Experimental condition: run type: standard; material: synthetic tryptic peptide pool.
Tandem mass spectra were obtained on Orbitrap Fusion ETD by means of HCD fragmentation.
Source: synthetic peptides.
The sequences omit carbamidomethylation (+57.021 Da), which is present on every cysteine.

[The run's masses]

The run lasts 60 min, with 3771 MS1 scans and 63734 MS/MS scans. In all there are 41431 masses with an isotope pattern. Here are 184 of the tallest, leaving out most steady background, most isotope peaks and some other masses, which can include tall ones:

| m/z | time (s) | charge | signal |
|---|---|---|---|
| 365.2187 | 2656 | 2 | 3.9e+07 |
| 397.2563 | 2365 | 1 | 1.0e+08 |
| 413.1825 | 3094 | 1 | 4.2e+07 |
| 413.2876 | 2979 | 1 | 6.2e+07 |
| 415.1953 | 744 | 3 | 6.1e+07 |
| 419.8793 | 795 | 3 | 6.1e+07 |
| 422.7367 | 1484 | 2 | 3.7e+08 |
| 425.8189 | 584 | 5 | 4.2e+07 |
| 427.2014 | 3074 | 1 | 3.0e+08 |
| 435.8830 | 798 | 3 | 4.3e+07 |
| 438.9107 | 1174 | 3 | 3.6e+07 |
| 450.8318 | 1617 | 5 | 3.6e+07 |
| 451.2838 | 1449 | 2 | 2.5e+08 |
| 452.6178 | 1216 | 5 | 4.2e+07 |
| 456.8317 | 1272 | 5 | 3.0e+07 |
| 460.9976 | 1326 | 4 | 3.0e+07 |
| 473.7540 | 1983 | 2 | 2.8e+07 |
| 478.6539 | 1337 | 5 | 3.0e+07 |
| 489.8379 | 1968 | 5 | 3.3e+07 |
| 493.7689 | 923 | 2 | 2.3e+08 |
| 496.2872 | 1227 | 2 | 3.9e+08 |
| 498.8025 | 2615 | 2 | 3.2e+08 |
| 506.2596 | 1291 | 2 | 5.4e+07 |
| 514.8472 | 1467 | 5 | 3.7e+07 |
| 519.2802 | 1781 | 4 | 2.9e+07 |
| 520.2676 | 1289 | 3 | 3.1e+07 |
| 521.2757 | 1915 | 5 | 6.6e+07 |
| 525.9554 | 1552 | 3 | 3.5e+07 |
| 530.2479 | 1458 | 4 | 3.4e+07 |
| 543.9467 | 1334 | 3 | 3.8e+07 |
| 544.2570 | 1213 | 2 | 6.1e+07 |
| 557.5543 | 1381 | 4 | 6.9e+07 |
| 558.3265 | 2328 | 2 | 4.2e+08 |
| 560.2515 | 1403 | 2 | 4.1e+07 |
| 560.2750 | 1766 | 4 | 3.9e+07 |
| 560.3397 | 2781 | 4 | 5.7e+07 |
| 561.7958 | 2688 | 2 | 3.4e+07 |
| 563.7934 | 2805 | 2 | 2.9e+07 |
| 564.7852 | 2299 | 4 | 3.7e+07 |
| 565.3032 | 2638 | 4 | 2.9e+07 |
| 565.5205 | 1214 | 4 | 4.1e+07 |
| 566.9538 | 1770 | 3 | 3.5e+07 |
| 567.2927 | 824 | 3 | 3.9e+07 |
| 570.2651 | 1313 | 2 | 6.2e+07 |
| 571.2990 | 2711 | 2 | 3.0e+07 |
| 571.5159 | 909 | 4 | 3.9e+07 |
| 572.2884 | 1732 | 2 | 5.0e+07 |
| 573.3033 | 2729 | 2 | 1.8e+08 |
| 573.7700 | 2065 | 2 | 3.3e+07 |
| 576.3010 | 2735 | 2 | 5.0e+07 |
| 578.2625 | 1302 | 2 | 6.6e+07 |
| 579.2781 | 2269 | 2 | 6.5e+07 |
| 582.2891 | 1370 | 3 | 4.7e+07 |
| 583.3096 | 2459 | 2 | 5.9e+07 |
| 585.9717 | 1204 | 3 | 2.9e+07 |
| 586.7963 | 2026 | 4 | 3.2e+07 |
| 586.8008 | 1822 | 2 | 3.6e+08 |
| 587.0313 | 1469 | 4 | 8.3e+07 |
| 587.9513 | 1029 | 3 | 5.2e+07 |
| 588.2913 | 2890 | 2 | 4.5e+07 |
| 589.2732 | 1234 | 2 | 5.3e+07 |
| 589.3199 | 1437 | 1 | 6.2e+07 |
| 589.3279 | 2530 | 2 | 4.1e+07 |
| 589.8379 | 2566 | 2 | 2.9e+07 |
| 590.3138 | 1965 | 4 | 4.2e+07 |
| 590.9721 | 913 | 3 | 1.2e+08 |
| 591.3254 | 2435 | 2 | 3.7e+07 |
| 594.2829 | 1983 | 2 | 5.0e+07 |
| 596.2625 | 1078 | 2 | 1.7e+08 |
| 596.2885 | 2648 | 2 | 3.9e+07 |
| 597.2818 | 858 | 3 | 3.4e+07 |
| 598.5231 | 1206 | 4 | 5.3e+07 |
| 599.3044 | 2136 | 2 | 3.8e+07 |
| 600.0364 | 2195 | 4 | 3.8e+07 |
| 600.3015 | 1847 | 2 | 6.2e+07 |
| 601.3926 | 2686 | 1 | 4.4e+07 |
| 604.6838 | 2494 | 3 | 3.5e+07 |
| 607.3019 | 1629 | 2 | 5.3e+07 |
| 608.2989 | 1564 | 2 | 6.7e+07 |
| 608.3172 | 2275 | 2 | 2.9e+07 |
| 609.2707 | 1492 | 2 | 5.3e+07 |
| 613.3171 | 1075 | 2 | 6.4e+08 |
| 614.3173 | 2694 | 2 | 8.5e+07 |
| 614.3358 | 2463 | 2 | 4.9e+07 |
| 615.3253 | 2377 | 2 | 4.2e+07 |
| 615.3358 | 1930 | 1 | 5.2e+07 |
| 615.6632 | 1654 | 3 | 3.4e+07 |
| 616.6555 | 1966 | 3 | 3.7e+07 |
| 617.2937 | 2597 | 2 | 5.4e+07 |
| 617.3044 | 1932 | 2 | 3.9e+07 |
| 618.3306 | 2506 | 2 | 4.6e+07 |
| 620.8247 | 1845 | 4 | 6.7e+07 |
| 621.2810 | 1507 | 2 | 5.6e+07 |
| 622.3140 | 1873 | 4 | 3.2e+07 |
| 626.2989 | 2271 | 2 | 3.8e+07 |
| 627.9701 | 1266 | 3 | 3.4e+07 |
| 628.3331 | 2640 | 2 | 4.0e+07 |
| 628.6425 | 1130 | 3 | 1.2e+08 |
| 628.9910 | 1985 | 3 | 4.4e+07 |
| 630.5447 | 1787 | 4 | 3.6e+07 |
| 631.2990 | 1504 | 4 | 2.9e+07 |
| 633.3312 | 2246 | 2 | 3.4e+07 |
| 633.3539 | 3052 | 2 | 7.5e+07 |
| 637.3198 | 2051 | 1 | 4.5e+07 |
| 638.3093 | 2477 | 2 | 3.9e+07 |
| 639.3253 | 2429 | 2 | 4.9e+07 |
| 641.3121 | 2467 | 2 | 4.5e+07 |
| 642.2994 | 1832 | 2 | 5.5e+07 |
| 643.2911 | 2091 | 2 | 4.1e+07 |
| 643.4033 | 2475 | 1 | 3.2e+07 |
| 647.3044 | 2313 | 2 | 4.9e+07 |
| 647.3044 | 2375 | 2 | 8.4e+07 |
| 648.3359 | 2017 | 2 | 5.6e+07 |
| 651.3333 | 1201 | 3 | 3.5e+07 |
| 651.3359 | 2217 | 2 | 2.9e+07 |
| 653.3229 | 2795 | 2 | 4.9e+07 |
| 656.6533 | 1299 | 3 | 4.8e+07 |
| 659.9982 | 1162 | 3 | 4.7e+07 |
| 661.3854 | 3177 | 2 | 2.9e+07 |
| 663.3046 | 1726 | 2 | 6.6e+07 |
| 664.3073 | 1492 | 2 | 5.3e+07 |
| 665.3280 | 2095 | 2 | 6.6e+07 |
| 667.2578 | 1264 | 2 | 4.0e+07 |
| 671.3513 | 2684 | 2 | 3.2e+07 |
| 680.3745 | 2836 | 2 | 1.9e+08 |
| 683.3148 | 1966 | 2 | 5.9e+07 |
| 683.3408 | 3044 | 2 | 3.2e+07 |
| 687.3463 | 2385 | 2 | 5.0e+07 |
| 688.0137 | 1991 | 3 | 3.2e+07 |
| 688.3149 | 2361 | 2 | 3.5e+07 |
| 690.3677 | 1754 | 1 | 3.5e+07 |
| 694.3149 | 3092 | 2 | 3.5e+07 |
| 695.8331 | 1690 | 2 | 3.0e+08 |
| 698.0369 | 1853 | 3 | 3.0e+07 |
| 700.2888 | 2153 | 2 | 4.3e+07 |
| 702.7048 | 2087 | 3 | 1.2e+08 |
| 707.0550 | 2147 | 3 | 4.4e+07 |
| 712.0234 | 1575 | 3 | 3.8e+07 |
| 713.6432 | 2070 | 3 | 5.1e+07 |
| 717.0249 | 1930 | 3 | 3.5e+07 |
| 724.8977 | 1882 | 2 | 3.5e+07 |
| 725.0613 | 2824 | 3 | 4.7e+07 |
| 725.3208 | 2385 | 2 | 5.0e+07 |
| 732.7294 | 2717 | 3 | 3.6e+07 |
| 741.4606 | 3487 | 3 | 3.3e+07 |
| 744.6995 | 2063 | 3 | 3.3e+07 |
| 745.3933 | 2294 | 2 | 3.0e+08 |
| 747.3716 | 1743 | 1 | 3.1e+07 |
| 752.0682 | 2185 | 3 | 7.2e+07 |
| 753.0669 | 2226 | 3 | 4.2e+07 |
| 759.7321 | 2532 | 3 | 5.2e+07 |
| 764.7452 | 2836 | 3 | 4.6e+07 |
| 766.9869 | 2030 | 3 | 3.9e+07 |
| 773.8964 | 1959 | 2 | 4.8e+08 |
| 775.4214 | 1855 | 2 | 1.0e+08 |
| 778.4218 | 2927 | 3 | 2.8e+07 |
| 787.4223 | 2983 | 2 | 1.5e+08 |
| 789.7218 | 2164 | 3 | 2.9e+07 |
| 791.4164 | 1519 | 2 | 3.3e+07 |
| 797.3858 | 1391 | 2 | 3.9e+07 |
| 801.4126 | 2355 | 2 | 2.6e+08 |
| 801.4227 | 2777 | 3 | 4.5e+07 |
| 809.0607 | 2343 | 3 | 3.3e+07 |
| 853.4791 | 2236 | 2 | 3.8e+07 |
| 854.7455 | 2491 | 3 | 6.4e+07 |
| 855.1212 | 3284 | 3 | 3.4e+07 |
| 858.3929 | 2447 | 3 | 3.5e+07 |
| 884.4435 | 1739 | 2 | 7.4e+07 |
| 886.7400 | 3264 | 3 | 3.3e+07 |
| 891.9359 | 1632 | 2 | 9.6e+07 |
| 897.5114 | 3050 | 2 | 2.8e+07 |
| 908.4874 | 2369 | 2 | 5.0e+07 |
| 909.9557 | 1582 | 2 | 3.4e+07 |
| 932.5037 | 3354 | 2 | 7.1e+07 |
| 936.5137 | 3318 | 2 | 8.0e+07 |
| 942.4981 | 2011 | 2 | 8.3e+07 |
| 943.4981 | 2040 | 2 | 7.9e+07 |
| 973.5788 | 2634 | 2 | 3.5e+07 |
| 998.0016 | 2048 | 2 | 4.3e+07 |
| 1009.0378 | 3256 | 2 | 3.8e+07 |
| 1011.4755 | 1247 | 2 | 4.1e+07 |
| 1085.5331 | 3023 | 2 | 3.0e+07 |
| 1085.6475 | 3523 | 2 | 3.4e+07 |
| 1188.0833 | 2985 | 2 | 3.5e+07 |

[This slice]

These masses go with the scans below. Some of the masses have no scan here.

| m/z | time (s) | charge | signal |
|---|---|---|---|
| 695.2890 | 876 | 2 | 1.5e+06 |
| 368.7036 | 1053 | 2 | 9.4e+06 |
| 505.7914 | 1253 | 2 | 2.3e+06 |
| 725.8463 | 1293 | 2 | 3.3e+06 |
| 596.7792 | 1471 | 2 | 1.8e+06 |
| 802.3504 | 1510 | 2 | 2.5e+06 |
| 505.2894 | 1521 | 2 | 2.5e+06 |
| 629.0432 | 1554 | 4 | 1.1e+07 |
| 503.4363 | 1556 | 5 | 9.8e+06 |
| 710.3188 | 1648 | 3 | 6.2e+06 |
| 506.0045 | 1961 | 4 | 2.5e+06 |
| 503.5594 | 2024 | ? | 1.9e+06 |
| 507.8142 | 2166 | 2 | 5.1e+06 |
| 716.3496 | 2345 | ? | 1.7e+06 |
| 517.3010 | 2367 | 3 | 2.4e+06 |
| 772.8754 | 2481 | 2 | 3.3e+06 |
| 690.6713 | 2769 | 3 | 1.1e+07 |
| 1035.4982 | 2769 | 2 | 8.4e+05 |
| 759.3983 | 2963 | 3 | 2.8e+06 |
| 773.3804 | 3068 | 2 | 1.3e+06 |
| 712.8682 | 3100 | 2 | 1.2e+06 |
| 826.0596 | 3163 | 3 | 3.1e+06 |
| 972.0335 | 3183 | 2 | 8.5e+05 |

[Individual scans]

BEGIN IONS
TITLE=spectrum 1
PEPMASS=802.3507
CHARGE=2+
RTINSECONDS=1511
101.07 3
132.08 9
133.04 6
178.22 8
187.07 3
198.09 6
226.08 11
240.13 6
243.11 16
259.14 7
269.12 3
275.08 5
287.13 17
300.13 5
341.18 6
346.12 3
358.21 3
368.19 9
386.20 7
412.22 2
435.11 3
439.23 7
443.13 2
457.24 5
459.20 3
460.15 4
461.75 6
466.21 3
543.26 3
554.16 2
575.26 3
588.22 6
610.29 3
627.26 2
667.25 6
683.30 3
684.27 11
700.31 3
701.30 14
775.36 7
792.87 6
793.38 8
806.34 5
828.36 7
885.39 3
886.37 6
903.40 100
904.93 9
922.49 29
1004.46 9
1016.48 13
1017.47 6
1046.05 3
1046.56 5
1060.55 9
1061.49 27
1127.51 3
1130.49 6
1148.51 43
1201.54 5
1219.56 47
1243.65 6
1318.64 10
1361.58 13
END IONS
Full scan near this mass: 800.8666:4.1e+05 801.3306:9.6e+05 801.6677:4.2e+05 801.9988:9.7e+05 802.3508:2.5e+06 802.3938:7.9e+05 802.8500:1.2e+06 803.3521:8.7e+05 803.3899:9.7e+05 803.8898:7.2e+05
Fragment matches:
y5 575.26
y8 806.34
y9 903.40
y10 1016.48
y13 1361.58
b2 243.11
b3 300.13
b4 460.15
b5 588.22
b6 701.30
b12++ 627.26
y2-NH3 187.07
y9-H2O 885.39
y9-NH3 886.37
y11-NH3 1127.51
b2-NH3 226.08
b4-NH3 443.13
b6-H2O 683.30
b6-NH3 684.27
internal-QGC 346.12
internal-GCQL 459.20
internal-PGSSH 466.21
immonium Q 101.07
immonium C(cam) 133.04
Proposed sequence: NQGCQLPGSSHSFQG [0.99]

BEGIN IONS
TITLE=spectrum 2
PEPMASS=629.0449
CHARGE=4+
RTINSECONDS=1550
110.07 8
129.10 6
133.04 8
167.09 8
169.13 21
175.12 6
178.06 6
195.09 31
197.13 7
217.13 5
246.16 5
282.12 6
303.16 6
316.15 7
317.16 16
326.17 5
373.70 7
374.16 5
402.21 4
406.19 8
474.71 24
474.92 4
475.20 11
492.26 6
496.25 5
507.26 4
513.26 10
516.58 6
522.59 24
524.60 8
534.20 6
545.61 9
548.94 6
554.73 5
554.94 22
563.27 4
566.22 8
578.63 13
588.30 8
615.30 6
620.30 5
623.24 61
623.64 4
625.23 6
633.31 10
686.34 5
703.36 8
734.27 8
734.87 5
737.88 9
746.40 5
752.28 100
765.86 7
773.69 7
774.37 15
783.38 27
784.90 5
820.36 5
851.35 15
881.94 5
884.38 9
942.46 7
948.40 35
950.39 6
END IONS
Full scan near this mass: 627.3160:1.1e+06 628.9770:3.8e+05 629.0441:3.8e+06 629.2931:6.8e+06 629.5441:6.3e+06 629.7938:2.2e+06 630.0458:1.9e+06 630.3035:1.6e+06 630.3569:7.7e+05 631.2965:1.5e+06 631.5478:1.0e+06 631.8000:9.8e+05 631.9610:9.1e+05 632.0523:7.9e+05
Fragment matches:
y1 175.12
y2 246.16
y3 406.19
y4 566.22
y5 623.24
y6 752.28
y7 851.35
y8 948.40
y8++ 474.71
y15++ 884.38
y20+++ 773.69
b2 195.09
b3 282.12
b5 496.25
b6 633.31
b6++ 317.16
b7 746.40
b7++ 373.70
b8++ 402.21
b13++ 703.36
b14++ 783.38
b14+++ 522.59
b15+++ 554.94
y6-H2O 734.27
b6-H2O 615.30
b14-H2O++ 774.37
a2 167.09
internal-PV-CO 169.13
internal-PV 197.13
internal-PVE 326.17
internal-PFEC 534.20
immonium H 110.07
immonium C(cam) 133.04
y8++ isotope 475.20
Proposed sequence: GHSITHLGTKPFECPVEGCCAR [0.99]

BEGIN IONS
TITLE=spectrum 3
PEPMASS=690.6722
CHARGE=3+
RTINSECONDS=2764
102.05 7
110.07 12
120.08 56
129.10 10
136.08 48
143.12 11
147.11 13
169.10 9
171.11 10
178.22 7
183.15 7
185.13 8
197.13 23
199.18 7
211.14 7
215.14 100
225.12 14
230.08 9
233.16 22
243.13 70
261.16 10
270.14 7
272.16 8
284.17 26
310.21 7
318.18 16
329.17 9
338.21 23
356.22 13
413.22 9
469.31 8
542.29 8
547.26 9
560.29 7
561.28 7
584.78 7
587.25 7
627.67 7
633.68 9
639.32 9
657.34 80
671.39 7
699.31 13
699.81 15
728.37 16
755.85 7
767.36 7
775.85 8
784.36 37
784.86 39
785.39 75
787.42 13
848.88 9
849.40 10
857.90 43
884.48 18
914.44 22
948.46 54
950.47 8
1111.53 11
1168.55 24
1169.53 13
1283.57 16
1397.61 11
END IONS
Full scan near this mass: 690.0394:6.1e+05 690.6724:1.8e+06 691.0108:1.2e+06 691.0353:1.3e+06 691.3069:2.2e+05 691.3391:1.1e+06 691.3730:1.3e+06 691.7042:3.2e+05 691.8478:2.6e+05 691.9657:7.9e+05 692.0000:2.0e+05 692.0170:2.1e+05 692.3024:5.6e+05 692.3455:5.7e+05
Fragment matches:
y1 147.11
y2 284.17
y3 413.22
y5 657.34
y5++ 329.17
y6 728.37
y7 785.39
y8 948.46
y9 1111.53
y10 1168.55
y10++ 584.78
y11 1283.57
y12 1397.61
y12++ 699.31
y13++ 755.85
y14++ 784.36
y15++ 857.90
y16++ 914.44
b2 243.13
b3 356.22
y1-H2O 129.10
y5-H2O 639.32
y9-H2O++ 547.26
y14-NH3++ 775.85
y15-H2O++ 848.88
b2-H2O 225.12
b3-H2O 338.21
b5-H2O 542.29
a1 102.05
a2 215.14
internal-GL-CO 143.12
internal-AP 169.10
internal-GL 171.11
internal-ND 230.08
internal-IF-CO 233.16
internal-IF 261.16
internal-IFG 318.18
immonium H 110.07
immonium F 120.08
immonium Y 136.08
y12++ isotope 699.81
y14++ isotope 784.86
y15-H2O++ isotope 849.40
Proposed sequence: EIIFGLNDGYYGAPFEHK [0.99]

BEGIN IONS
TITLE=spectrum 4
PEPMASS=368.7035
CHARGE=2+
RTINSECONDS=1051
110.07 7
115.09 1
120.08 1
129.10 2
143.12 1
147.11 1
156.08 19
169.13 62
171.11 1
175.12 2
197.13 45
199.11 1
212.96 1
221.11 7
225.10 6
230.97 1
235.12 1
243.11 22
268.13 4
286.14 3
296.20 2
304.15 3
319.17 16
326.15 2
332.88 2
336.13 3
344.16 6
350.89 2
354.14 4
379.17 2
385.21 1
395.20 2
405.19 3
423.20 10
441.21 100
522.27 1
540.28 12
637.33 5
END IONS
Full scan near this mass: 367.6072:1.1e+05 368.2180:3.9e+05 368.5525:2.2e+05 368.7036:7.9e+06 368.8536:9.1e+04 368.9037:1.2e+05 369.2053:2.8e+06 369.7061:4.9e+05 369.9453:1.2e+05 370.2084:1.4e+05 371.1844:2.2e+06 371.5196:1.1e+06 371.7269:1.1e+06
Fragment matches:
y1 156.08
y2 243.11
y3 344.16
y4 441.21
y4++ 221.11
y5 540.28
y6 637.33
y6++ 319.17
b2 197.13
b3 296.20
y2-H2O 225.10
y3-H2O 326.15
y4-H2O 423.20
y5-H2O 522.27
a2 169.13
internal-PT-CO 171.11
internal-PT 199.11
internal-PTS-H2O 268.13
internal-PTS 286.14
internal-VPTS 385.21
immonium H 110.07
Proposed sequence: VPVPTSH [0.99]

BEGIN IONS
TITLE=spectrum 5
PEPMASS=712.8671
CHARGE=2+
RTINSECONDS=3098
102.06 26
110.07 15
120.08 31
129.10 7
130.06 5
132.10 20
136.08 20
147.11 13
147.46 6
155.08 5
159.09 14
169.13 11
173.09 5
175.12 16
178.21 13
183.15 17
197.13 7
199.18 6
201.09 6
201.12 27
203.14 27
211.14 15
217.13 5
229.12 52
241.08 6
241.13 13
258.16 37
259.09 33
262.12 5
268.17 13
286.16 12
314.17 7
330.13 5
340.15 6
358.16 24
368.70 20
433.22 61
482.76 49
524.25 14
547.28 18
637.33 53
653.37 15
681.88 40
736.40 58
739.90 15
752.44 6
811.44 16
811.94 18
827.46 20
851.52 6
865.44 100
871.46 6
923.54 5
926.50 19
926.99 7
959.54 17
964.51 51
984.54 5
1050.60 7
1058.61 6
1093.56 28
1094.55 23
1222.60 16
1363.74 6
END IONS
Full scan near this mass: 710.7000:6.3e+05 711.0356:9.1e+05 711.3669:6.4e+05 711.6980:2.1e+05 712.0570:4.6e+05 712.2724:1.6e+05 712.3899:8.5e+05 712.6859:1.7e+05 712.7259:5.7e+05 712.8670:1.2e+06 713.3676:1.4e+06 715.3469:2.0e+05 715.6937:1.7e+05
Fragment matches:
y1 132.10
y2 203.14
b5 524.25
b6 637.33
b7 736.40
b7++ 368.70
b8 865.44
b8++ 433.22
b9 964.51
b9++ 482.76
b10 1093.56
b10++ 547.28
b11 1222.60
y3-H2O 314.17
internal-EA-CO 173.09
internal-EA 201.09
internal-LS 201.12
internal-VE 229.12
internal-EE-H2O 241.08
internal-EE 259.09
internal-EEA 330.13
internal-EVE-H2O 340.15
internal-EVE 358.16
immonium E 102.06
immonium H 110.07
b10 isotope 1094.55
Proposed sequence: HLSDAIVEVEEAL [0.99]

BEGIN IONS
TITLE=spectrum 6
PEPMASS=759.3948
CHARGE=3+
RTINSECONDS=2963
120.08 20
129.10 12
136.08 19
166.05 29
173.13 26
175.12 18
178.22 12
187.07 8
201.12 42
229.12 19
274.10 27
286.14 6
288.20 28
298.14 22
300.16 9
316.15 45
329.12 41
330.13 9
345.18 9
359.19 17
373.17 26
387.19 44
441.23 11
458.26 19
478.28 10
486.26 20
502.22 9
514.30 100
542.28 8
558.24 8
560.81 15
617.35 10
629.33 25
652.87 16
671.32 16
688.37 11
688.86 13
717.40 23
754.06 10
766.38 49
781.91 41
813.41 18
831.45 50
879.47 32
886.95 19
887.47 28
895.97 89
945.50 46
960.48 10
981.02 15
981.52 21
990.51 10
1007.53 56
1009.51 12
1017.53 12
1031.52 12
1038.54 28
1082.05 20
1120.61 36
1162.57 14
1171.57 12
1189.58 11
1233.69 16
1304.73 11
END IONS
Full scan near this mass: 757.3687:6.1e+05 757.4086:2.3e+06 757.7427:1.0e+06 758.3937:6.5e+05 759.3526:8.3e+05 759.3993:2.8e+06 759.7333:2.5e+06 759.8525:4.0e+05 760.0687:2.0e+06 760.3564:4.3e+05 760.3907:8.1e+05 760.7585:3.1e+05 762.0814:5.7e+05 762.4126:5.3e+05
Fragment matches:
y1 175.12
y2 288.20
y4 514.30
y5 629.33
y6 766.38
y7 879.47
y8 1007.53
y9 1120.61
y9++ 560.81
y10 1233.69
y10++ 617.35
y11 1304.73
y11++ 652.87
y12++ 717.40
y13++ 781.91
y14++ 831.45
y15++ 895.97
y16++ 945.50
b3 274.10
b4 387.19
b5 486.26
y8-NH3 990.51
y15-H2O++ 886.95
a4 359.19
a5 458.26
internal-DA 187.07
internal-VE-CO 201.12
internal-VE 229.12
internal-DAI 300.16
internal-EEA 330.13
y15-H2O++ isotope 887.47
Proposed sequence: SDAIVEVEEALIQIHDPELR [0.99]

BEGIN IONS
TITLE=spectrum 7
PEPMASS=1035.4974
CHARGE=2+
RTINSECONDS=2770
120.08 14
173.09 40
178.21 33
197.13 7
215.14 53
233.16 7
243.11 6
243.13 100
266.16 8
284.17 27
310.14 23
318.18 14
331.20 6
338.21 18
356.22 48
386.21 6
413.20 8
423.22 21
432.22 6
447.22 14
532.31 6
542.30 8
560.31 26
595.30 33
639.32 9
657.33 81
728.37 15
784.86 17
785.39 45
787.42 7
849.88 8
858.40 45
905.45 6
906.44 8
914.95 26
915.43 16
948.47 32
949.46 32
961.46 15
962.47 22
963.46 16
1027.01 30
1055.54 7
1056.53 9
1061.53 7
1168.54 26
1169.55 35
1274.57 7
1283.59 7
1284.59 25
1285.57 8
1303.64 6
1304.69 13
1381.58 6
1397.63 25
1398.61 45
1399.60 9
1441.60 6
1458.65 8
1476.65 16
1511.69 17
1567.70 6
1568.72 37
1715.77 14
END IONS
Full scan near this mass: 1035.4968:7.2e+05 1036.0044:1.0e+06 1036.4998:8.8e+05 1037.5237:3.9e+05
The same neutral mass as scan 3, at another charge and at about the same time. Recurring here: that scan's y2, y5, y6, y7, y8, y10, y11 and y12.
Fragment matches:
y2 284.17
y3 413.20
y5 657.33
y6 728.37
y7 785.39
y8 948.47
y10 1168.54
y11 1283.59
y12 1397.63
y14 1567.70
b2 243.13
b3 356.22
b5 560.31
b7 787.42
b11 1285.57
b17++ 962.47
y2-H2O 266.16
y5-H2O 639.32
y16-H2O++ 905.45
b3-H2O 338.21
b5-H2O 542.30
a2 215.14
a5 532.31
precursor-NH3++ 1027.01
internal-IFG 318.18
internal-FGLN 432.22
immonium F 120.08
y8 isotope 949.46
y10 isotope 1169.55
Proposed sequence: EIIFGLNDGYYGAPFEHK [0.90]

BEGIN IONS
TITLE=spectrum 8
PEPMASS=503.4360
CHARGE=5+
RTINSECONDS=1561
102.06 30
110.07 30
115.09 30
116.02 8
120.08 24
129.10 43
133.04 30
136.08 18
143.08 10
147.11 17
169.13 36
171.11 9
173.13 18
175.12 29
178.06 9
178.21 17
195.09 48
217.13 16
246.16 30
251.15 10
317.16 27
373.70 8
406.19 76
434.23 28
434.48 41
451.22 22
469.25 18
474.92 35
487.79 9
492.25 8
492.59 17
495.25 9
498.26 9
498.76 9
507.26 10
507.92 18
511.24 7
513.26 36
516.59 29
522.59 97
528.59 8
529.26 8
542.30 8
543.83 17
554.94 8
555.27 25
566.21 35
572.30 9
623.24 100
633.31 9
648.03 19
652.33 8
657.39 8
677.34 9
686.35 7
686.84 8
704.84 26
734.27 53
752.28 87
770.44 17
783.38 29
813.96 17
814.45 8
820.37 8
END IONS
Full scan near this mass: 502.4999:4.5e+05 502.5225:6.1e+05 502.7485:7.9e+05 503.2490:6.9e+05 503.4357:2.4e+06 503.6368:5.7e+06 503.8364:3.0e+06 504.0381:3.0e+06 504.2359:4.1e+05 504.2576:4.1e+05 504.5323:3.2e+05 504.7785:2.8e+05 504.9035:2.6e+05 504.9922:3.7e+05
The same neutral mass as scan 2, in a different charge state and at about the same time. Recurring here: that scan's b14+++, b15+++, y1, y2, y3, y4, y5 and y6.
Fragment matches:
y1 175.12
y2 246.16
y3 406.19
y4 566.21
y5 623.24
y6 752.28
b2 195.09
b6 633.31
b6++ 317.16
b7++ 373.70
b13+++ 469.25
b14++ 783.38
b14+++ 522.59
b15+++ 554.94
y6-H2O 734.27
internal-LG 171.11
internal-HL 251.15
immonium E 102.06
immonium H 110.07
immonium F 120.08
immonium C(cam) 133.04
Proposed sequence: GHSITHLGTKPFECPVEGCCAR [0.99]

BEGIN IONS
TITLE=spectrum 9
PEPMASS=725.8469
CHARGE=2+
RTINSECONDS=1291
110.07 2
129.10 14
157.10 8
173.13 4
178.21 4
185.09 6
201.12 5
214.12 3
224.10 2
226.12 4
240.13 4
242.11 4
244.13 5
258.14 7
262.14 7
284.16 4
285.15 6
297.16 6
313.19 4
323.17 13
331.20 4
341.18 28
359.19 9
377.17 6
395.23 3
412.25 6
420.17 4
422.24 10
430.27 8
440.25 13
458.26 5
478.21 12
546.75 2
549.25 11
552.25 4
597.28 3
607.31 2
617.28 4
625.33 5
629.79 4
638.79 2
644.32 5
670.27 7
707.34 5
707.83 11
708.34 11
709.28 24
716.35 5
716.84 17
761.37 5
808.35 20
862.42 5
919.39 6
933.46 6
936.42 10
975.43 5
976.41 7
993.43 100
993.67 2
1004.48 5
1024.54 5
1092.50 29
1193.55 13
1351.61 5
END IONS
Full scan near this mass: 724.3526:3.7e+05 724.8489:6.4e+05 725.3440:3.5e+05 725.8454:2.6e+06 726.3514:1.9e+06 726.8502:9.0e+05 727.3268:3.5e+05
Fragment matches:
y2 262.14
y3 377.17
y4 478.21
y5 549.25
y6 709.28
y7 808.35
y8 936.42
y9 993.43
y10 1092.50
y10++ 546.75
y11 1193.55
y11++ 597.28
y13 1351.61
b2 157.10
b3 258.14
b4 359.19
b5 458.26
y2-H2O 244.13
y8-NH3 919.39
y9-H2O 975.43
y9-NH3 976.41
y12-H2O++ 638.79
b3-H2O 240.13
b4-H2O 341.18
b5-H2O 440.25
b7-H2O 625.33
a2 129.10
a4 331.20
a5 430.27
precursor-H2O++ 716.84
internal-TV-CO 173.13
internal-TV 201.12
internal-VGQ 285.15
Proposed sequence: VGTTVGQVCATDKD [0.99]

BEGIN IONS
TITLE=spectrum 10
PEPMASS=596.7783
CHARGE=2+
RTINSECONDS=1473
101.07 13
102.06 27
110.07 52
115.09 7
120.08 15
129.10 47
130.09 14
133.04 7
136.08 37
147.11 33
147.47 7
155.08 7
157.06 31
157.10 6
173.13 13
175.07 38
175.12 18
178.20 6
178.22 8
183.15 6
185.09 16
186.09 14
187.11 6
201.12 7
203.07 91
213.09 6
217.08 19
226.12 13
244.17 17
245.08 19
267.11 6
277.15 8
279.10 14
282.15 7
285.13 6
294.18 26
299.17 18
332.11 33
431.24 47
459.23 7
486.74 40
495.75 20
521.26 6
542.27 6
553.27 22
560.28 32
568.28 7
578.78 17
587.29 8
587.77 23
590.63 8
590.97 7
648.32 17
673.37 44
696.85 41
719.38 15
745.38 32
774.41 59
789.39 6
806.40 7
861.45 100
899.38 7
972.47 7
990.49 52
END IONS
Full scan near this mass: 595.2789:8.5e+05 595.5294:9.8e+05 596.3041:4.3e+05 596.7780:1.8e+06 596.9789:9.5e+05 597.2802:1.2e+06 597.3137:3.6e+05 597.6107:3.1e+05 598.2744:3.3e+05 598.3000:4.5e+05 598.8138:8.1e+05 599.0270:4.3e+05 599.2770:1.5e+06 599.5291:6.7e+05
Fragment matches:
y1 147.11
y2 294.18
y3 431.24
y4 560.28
y5 673.37
y6 774.41
y7 861.45
y8 990.49
y8++ 495.75
y9++ 553.27
b2 203.07
b3 332.11
b8 899.38
y1-H2O 129.10
y1-NH3 130.09
y2-NH3 277.15
y4-H2O 542.27
y8-H2O 972.47
y8-H2O++ 486.74
a2 175.07
precursor-H2O++ 587.77
internal-ES 217.08
internal-DE 245.08
internal-EH 267.11
internal-HF 285.13
immonium E 102.06
immonium H 110.07
immonium F 120.08
Proposed sequence: SDESTLEHFK [0.99]

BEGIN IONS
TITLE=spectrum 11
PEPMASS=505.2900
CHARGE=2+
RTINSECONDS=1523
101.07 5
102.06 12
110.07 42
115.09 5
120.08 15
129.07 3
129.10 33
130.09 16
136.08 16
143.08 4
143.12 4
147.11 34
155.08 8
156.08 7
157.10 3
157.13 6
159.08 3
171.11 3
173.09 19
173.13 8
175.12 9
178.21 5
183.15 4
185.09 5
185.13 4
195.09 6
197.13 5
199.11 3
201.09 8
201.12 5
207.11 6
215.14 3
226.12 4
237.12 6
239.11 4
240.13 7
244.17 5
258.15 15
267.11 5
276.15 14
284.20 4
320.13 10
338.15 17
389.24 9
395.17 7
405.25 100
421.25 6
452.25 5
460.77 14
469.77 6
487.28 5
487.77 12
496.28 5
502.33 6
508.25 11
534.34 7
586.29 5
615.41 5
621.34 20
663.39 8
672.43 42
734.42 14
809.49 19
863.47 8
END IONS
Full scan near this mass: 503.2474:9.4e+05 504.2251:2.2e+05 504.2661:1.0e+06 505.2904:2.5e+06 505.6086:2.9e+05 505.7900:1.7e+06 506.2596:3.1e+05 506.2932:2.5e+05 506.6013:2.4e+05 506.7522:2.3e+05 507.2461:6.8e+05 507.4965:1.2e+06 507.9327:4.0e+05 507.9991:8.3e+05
Fragment matches:
y1 147.11
y2 276.15
y3 389.24
y4 502.33
y5 615.41
y6 672.43
y7 809.49
y7++ 405.25
y8++ 469.77
b2 201.09
b3 338.15
b4 395.17
b5 508.25
b6 621.34
b7 734.42
b8 863.47
y1-H2O 129.10
y1-NH3 130.09
y2-H2O 258.15
y8-H2O++ 460.77
b3-H2O 320.13
a2 173.09
precursor-H2O++ 496.28
internal-GL-CO 143.12
internal-GL 171.11
internal-HG 195.09
internal-EH-CO 239.11
internal-EH 267.11
internal-GLL 284.20
internal-HGLL 421.25
immonium E 102.06
immonium H 110.07
Proposed sequence: AEHGLLLEK [0.99]

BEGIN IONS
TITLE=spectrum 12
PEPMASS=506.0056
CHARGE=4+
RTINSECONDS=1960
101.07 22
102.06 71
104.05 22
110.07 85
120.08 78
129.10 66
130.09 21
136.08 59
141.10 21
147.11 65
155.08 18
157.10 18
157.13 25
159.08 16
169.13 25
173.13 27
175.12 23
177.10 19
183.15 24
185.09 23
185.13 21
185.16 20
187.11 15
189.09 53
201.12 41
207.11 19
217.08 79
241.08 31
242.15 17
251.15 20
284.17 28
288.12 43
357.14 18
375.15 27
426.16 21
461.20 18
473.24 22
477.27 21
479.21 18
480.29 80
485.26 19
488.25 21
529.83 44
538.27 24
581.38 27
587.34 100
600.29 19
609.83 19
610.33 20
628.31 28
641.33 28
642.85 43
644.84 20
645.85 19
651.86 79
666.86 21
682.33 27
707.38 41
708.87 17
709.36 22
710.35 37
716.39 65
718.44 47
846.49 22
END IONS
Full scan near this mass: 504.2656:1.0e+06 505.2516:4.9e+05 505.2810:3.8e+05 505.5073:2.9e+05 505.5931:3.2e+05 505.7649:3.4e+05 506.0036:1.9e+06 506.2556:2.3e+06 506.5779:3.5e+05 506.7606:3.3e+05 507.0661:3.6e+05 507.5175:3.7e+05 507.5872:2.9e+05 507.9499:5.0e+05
Fragment matches:
y1 147.11
y2 284.17
y5 581.38
y6 718.44
y7 846.49
y8++ 480.29
y9++ 529.83
y10++ 587.34
y11++ 651.86
y12++ 716.39
b2 217.08
b3 288.12
b4 375.15
y1-H2O 129.10
y1-NH3 130.09
y11-H2O++ 642.85
y12-H2O++ 707.38
b4-H2O 357.14
a2 189.09
internal-AI-CO 157.13
internal-AS 159.08
internal-AI 185.13
internal-LQ 242.15
internal-IH 251.15
immonium Q 101.07
immonium E 102.06
immonium H 110.07
Proposed sequence: SEASSQEEDVLQHAIIHK [0.99]

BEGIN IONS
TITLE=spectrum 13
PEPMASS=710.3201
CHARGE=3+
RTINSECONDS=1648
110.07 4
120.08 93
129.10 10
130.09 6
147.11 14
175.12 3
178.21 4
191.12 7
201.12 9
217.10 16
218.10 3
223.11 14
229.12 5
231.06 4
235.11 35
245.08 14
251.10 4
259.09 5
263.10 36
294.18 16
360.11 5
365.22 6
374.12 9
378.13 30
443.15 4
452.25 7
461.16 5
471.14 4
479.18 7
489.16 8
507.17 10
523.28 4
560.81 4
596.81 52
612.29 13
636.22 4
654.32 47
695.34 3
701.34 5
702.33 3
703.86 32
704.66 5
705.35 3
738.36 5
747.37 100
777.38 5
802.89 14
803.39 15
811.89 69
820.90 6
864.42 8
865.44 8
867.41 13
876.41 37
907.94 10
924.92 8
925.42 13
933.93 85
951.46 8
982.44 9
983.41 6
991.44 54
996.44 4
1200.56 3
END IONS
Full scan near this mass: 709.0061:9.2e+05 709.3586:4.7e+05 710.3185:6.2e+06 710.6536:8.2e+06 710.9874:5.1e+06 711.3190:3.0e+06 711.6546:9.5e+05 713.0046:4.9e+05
Fragment matches:
y1 147.11
y2 294.18
y3 365.22
y4 452.25
y5 523.28
y9 865.44
y12++ 596.81
y13++ 654.32
y14++ 703.86
y15++ 747.37
y16++ 811.89
y17++ 876.41
y18++ 933.93
y19++ 991.44
b2 263.10
b3 378.13
b4 507.17
b5 636.22
y1-H2O 129.10
y1-NH3 130.09
y14-NH3++ 695.34
y15-H2O++ 738.36
y16-H2O++ 802.89
y16-NH3++ 803.39
y17-H2O++ 867.41
y18-H2O++ 924.92
y18-NH3++ 925.42
y19-H2O++ 982.44
b19-NH3++ 983.41
a2 235.11
a4 479.18
internal-DD 231.06
internal-DE 245.08
internal-EE 259.09
internal-DDE 360.11
internal-DEE 374.12
immonium F 120.08
Proposed sequence: FDDEESVDGNRPSSAASAFK [0.99]

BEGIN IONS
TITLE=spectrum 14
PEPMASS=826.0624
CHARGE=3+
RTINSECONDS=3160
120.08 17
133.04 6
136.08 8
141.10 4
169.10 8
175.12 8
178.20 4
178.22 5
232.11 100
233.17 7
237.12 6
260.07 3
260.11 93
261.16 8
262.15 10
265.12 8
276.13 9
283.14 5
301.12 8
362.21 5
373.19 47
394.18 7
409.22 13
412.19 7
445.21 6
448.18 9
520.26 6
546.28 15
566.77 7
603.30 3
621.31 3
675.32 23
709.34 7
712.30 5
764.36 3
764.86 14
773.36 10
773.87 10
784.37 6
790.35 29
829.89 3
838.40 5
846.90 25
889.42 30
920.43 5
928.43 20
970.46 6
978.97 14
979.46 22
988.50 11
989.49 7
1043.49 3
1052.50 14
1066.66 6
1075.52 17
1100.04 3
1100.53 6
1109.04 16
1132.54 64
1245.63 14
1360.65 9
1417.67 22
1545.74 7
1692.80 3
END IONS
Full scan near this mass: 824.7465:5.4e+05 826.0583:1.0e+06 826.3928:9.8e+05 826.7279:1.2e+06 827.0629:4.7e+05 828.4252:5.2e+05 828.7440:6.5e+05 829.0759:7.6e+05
Fragment matches:
y1 175.12
y2 262.15
y3 409.22
y4 546.28
y5 675.32
y6 790.35
y7 889.42
y7++ 445.21
y8 988.50
y9 1075.52
y10 1132.54
y10++ 566.77
y11 1245.63
y12 1360.65
y13 1417.67
y13++ 709.34
y14 1545.74
y14++ 773.36
y15 1692.80
y15++ 846.90
y16++ 928.43
y17++ 978.97
y18++ 1052.50
y19++ 1109.04
b2 260.11
b3 373.19
b4 520.26
b5 621.31
b6 784.37
y14-H2O++ 764.36
y14-NH3++ 764.86
y18-H2O++ 1043.49
y19-H2O++ 1100.04
y19-NH3++ 1100.53
b5-H2O 603.30
a1 133.04
a2 232.11
internal-LF-CO 233.17
internal-TY-CO 237.12
internal-LF 261.16
internal-TY 265.12
internal-FQ 276.13
internal-QGD 301.12
internal-LFT 362.21
internal-FTY-H2O 394.18
internal-FTY 412.19
internal-FQGD 448.18
immonium F 120.08
immonium Y 136.08
y14++ isotope 773.87
y17++ isotope 979.46
y8 isotope 989.49
Proposed sequence: CVLFTYFQGDIGSVVDEHFSR [0.99]

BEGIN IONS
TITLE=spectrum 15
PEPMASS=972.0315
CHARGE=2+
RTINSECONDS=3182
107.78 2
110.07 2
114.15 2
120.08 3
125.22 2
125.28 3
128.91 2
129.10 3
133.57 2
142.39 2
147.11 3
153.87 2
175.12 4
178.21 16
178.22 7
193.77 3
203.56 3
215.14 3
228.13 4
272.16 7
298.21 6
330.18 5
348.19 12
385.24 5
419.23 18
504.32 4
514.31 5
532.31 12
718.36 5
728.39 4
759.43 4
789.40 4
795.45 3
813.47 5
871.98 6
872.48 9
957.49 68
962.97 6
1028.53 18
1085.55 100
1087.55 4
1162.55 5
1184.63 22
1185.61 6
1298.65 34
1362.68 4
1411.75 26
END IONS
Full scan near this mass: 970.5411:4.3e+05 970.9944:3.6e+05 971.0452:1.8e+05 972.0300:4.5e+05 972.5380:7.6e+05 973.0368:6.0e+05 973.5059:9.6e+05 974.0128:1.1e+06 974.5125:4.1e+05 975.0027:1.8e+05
Fragment matches:
y1 175.12
y7 718.36
y8 789.40
y10 957.49
y11 1028.53
y12 1085.55
y13 1184.63
y14 1298.65
y15 1411.75
b3 348.19
b4 419.23
b5 532.31
b3-H2O 330.18
b5-H2O 514.31
a5 504.32
internal-LN 228.13
internal-SLA 272.16
internal-LAI 298.21
internal-SLAI 385.24
immonium F 120.08
y13 isotope 1185.61
Proposed sequence: FSLAILNVGAPAAGMNAAVR [0.99]

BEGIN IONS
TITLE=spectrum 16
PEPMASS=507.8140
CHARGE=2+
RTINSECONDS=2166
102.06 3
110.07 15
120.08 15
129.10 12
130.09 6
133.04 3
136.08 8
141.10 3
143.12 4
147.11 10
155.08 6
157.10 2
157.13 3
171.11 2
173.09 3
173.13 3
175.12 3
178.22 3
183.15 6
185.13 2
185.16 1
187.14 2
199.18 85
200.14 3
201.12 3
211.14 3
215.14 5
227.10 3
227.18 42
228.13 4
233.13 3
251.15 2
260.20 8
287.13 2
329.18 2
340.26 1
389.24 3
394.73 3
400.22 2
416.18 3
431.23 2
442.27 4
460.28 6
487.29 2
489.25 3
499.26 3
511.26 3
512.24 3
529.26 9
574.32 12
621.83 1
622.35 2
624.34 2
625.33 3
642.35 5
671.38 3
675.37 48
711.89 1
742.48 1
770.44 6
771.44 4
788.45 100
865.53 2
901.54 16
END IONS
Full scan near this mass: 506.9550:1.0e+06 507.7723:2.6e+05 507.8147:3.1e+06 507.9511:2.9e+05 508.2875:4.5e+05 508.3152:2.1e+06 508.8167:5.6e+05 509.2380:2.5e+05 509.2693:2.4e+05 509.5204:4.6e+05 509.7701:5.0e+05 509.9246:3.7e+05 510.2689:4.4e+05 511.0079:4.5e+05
Fragment matches:
y1 147.11
y2 260.20
y3 389.24
y4 460.28
y5 574.32
y6 675.37
y7 788.45
y7++ 394.73
y8 901.54
b2 227.18
b3 340.26
y1-H2O 129.10
y1-NH3 130.09
y4-H2O 442.27
y6-H2O++ 329.18
y7-H2O 770.44
a2 199.18
internal-LT-CO 187.14
internal-LT 215.14
internal-TNA 287.13
internal-LTNA 400.22
internal-TNAE 416.18
immonium E 102.06
y7-H2O isotope 771.44
Proposed sequence: LLLTNAELK [0.99]

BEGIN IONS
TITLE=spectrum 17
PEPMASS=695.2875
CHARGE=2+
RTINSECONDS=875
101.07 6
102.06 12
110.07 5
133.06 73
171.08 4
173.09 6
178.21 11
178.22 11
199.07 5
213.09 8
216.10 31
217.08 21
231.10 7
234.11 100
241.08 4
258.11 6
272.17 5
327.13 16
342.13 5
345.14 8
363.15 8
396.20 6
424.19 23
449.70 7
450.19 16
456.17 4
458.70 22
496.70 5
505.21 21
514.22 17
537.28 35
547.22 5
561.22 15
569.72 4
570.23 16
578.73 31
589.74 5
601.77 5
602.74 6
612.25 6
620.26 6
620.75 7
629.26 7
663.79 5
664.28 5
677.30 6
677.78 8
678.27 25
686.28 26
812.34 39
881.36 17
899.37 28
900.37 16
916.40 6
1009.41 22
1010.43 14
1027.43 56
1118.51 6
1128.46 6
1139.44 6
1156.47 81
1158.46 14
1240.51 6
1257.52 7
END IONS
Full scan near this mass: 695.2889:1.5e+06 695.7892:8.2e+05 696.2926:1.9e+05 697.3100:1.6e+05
Fragment matches:
y1 133.06
y2 234.11
y3 363.15
b3 216.10
b5 424.19
b6 537.28
b8 812.34
b9 899.37
b9++ 450.19
b10 1027.43
b10++ 514.22
b11 1156.47
b11++ 578.73
b12 1257.52
b12++ 629.26
y2-NH3 217.08
y3-H2O 345.14
y5-NH3 561.22
b9-H2O 881.36
b10-H2O 1009.41
b10-H2O++ 505.21
b11-NH3 1139.44
b11-H2O++ 569.72
b11-NH3++ 570.23
b12-NH3 1240.51
b12-H2O++ 620.26
b12-NH3++ 620.75
a5 396.20
a11 1128.46
precursor-H2O++ 686.28
internal-ET-H2O 213.09
internal-ET 231.10
internal-QE 258.11
immonium Q 101.07
immonium E 102.06
immonium H 110.07
b9 isotope 900.37
b10-H2O isotope 1010.43
Proposed sequence: SGAAHLCDSQETN [0.99]

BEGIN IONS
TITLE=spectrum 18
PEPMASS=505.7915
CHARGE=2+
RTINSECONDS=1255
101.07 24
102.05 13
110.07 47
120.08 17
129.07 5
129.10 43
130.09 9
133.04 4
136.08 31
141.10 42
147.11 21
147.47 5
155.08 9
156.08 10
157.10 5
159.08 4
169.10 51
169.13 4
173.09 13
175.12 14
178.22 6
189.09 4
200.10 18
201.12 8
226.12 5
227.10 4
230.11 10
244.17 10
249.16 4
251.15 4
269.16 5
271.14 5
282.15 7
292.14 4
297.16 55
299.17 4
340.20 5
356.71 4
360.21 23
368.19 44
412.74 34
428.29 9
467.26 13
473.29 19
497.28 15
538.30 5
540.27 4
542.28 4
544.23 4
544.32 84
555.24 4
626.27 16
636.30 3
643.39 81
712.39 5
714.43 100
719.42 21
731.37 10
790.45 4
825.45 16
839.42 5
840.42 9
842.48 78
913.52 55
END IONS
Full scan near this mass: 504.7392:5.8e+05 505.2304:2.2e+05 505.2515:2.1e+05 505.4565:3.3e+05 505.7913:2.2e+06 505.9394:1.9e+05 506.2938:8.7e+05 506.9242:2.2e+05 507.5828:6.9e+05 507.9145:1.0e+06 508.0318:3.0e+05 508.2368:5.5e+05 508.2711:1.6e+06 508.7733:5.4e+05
Fragment matches:
y1 175.12
y4 473.29
y5 544.32
y6 643.39
y7 714.43
y8 842.48
y9 913.52
b2 169.10
b3 297.16
b4 368.19
b5 467.26
b6 538.30
y8-NH3 825.45
a2 141.10
a3 269.16
a4 340.20
precursor-NH3++ 497.28
internal-AQ 200.10
internal-AQA 271.14
internal-QAV 299.17
immonium Q 101.07
Proposed sequence: PAQAVAINAR [0.99]

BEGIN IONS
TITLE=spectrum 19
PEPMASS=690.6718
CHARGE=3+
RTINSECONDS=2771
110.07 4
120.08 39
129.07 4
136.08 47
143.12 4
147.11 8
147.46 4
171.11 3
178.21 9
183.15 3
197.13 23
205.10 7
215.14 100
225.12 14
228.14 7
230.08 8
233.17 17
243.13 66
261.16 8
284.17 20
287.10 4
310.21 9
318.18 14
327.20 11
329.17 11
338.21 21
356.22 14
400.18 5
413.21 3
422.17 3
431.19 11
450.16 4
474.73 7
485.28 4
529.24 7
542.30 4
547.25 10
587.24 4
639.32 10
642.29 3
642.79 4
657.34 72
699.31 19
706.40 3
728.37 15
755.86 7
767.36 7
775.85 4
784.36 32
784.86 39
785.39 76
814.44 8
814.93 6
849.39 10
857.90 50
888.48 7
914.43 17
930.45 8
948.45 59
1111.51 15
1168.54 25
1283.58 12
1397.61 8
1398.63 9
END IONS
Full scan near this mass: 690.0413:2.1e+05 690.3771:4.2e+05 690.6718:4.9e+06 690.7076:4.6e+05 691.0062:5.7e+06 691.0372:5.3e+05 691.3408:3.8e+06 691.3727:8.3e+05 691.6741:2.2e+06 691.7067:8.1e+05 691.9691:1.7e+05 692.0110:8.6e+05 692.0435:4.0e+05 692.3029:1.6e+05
The same precursor as scan 3 and at about the same time. The peaks in common include that scan's y10, y11, y12, y12++, y13++, y14++, y15++ and y16++.
Fragment matches:
y1 147.11
y2 284.17
y3 413.21
y5 657.34
y5++ 329.17
y6 728.37
y7 785.39
y8 948.45
y8++ 474.73
y9 1111.51
y10 1168.54
y11 1283.58
y11++ 642.29
y12 1397.61
y12++ 699.31
y13++ 755.86
y14++ 784.36
y15++ 857.90
y16++ 914.43
b2 243.13
b3 356.22
y5-H2O 639.32
y8-H2O 930.45
y9-H2O++ 547.25
y14-NH3++ 775.85
b2-H2O 225.12
b3-H2O 338.21
b4-H2O 485.28
b5-H2O 542.30
a2 215.14
internal-GA 129.07
internal-GL-CO 143.12
internal-GL 171.11
internal-FG 205.10
internal-LN 228.14
internal-ND 230.08
internal-IF-CO 233.17
internal-IF 261.16
internal-NDG 287.10
internal-IFG 318.18
internal-GLND 400.18
internal-NDGY 450.16
immonium H 110.07
immonium F 120.08
immonium Y 136.08
y11++ isotope 642.79
y14++ isotope 784.86
y12 isotope 1398.63
Proposed sequence: EIIFGLNDGYYGAPFEHK [0.99]

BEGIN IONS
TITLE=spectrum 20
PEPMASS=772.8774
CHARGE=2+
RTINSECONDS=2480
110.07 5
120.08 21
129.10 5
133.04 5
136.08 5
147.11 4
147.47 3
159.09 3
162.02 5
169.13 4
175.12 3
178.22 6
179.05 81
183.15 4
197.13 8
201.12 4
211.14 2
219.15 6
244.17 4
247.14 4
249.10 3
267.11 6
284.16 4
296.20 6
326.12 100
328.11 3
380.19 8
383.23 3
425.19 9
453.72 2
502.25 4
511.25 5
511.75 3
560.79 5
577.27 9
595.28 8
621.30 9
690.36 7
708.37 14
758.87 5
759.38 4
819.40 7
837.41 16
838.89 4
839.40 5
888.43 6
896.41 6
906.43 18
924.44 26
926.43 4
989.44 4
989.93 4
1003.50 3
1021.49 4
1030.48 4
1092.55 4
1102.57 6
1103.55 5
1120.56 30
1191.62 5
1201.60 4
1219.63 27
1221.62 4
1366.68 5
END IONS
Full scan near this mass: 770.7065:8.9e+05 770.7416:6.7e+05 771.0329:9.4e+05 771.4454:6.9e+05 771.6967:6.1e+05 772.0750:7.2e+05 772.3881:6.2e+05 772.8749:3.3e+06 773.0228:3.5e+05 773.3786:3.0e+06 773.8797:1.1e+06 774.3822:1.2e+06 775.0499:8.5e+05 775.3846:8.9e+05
Fragment matches:
y1 179.05
y2 326.12
y3 425.19
y5 621.30
b2 267.11
b3 380.19
b5 595.28
b6 708.37
b7 837.41
b8 924.44
b9 1021.49
b9++ 511.25
b10 1120.56
b10++ 560.79
b11 1219.63
b2-H2O 249.10
b5-H2O 577.27
b6-H2O 690.36
b7-H2O 819.40
b8-H2O 906.43
b8-H2O++ 453.72
b9-H2O++ 502.25
a11 1191.62
internal-PV-CO 169.13
internal-PV 197.13
internal-LS 201.12
internal-VF-CO 219.15
internal-VF 247.14
internal-SPV 284.16
internal-PVV 296.20
internal-SPVV 383.23
immonium H 110.07
immonium F 120.08
immonium C(cam) 133.04
b9++ isotope 511.75
Proposed sequence: EHLSQLESPVVFC [0.99]

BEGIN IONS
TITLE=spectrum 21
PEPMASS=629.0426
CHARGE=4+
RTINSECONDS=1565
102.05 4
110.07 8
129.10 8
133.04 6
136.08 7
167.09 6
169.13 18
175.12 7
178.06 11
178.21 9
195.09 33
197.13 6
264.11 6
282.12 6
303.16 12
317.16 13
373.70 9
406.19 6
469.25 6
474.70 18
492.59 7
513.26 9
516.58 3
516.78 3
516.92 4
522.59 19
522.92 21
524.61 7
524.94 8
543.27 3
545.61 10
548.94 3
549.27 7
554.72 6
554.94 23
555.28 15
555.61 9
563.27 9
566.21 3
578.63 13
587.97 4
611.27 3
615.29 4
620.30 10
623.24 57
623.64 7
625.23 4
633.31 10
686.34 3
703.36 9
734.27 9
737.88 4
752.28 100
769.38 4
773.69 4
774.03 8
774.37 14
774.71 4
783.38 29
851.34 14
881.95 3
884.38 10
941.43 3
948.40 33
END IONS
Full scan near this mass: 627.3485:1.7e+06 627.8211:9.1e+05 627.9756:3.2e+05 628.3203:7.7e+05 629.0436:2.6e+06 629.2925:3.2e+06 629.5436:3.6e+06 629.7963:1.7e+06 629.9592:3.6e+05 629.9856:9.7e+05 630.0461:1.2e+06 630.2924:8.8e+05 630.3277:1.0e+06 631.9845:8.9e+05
Same neutral mass as scan 8, in a different charge state and at about the same time. Shared peaks include scan 8's b14++, b14+++, b15+++, y1, y3, y4, y5 and y6.
Fragment matches:
y1 175.12
y3 406.19
y4 566.21
y5 623.24
y6 752.28
y7 851.34
y8 948.40
y8++ 474.70
y9++ 554.72
y15++ 884.38
y20+++ 773.69
b2 195.09
b3 282.12
b6 633.31
b6++ 317.16
b7++ 373.70
b10++ 516.78
b13++ 703.36
b13+++ 469.25
b14++ 783.38
b14+++ 522.59
b15+++ 554.94
b16+++ 587.97
y6-H2O 734.27
b3-H2O 264.11
b6-H2O 615.29
b14-H2O++ 774.37
a2 167.09
internal-PV-CO 169.13
internal-PV 197.13
immonium E 102.05
immonium H 110.07
immonium C(cam) 133.04
b14+++ isotope 522.92
b15+++ isotope 555.28
b15+++ 2nd isotope 555.61
y20+++ isotope 774.03
Proposed sequence: GHSITHLGTKPFECPVEGCCAR [0.99]

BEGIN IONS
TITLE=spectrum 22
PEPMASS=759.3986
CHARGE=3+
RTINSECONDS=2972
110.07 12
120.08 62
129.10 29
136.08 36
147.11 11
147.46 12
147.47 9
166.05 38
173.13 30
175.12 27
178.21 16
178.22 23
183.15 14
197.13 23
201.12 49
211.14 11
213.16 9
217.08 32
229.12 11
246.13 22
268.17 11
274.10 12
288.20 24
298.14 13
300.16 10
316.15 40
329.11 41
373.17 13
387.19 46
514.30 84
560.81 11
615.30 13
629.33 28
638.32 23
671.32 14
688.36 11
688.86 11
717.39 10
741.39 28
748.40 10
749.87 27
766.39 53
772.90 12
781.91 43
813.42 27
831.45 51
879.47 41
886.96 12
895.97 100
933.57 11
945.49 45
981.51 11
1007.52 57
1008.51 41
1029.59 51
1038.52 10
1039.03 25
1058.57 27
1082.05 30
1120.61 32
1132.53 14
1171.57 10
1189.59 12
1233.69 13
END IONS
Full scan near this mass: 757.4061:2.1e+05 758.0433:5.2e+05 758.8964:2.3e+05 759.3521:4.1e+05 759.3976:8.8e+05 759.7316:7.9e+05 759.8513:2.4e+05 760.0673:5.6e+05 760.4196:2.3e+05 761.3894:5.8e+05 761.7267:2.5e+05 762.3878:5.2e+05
Same precursor as scan 6 and at about the same time. Shared peaks include that scan's y9, y9++, y10, y12++, y13++, y14++, y15++ and y16++.
Fragment matches:
y1 175.12
y2 288.20
y4 514.30
y5 629.33
y6 766.39
y7 879.47
y8 1007.52
y9 1120.61
y9++ 560.81
y10 1233.69
y12++ 717.39
y13++ 781.91
y14++ 831.45
y15++ 895.97
y16++ 945.49
b3 274.10
b4 387.19
b6 615.30
y13-H2O++ 772.90
y15-H2O++ 886.96
internal-VE-CO 201.12
internal-IV 213.16
internal-VE 229.12
internal-DAI 300.16
immonium H 110.07
Proposed sequence: SDAIVEVEEALIQIHDPELR [0.99]

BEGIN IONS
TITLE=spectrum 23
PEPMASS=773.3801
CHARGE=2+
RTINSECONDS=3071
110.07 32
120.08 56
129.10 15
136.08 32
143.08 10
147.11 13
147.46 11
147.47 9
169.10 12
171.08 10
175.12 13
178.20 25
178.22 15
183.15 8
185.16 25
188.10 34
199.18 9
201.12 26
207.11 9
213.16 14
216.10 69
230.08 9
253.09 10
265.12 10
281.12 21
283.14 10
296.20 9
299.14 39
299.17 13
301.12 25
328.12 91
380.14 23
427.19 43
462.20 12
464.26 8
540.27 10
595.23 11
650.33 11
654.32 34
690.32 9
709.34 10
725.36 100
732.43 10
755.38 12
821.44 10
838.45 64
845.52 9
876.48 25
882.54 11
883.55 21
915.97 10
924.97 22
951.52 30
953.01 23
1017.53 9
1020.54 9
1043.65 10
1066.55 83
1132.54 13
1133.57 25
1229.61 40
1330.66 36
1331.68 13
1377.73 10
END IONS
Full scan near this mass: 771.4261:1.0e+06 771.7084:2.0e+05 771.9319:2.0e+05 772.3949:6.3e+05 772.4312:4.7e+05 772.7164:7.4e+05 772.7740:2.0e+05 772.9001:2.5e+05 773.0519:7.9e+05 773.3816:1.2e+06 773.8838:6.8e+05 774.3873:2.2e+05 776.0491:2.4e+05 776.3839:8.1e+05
Fragment matches:
y3 328.12
y4 427.19
y5 540.27
y6 654.32
y7 725.36
y8 838.45
y9 951.52
y10 1066.55
y11 1229.61
y12 1330.66
b2 216.10
b5 595.23
b3-H2O 299.14
b4-H2O 462.20
b6-H2O 690.32
a2 188.10
internal-IV-CO 185.16
internal-IV 213.16
internal-HD 253.09
internal-TY 265.12
internal-IAN 299.17
internal-TYD 380.14
internal-NIVH 464.26
immonium H 110.07
immonium Y 136.08
y12 isotope 1331.68
Proposed sequence: NTTYDLIANIVHDG [0.99]

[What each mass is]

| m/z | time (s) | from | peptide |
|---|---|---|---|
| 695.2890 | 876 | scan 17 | SGAAHLCDSQETN |
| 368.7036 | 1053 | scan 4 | VPVPTSH |
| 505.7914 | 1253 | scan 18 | PAQAVAINAR |
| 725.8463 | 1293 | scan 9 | VGTTVGQVCATDKD |
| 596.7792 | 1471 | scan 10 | SDESTLEHFK |
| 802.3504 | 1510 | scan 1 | NQGCQLPGSSHSFQG |
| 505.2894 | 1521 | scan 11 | AEHGLLLEK |
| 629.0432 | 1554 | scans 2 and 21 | GHSITHLGTKPFECPVEGCCAR |
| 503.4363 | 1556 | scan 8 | GHSITHLGTKPFECPVEGCCAR |
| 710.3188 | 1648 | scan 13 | FDDEESVDGNRPSSAASAFK |
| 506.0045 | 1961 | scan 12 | SEASSQEEDVLQHAIIHK |
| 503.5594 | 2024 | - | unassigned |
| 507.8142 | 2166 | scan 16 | LLLTNAELK |
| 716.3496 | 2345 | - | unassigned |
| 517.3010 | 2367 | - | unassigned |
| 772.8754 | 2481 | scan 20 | EHLSQLESPVVFC |
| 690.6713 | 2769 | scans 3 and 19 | EIIFGLNDGYYGAPFEHK |
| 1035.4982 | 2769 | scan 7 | EIIFGLNDGYYGAPFEHK |
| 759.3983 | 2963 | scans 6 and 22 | SDAIVEVEEALIQIHDPELR |
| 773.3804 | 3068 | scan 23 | NTTYDLIANIVHDG |
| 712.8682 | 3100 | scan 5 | HLSDAIVEVEEAL |
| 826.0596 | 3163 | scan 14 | CVLFTYFQGDIGSVVDEHFSR |
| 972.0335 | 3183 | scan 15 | FSLAILNVGAPAAGMNAAVR |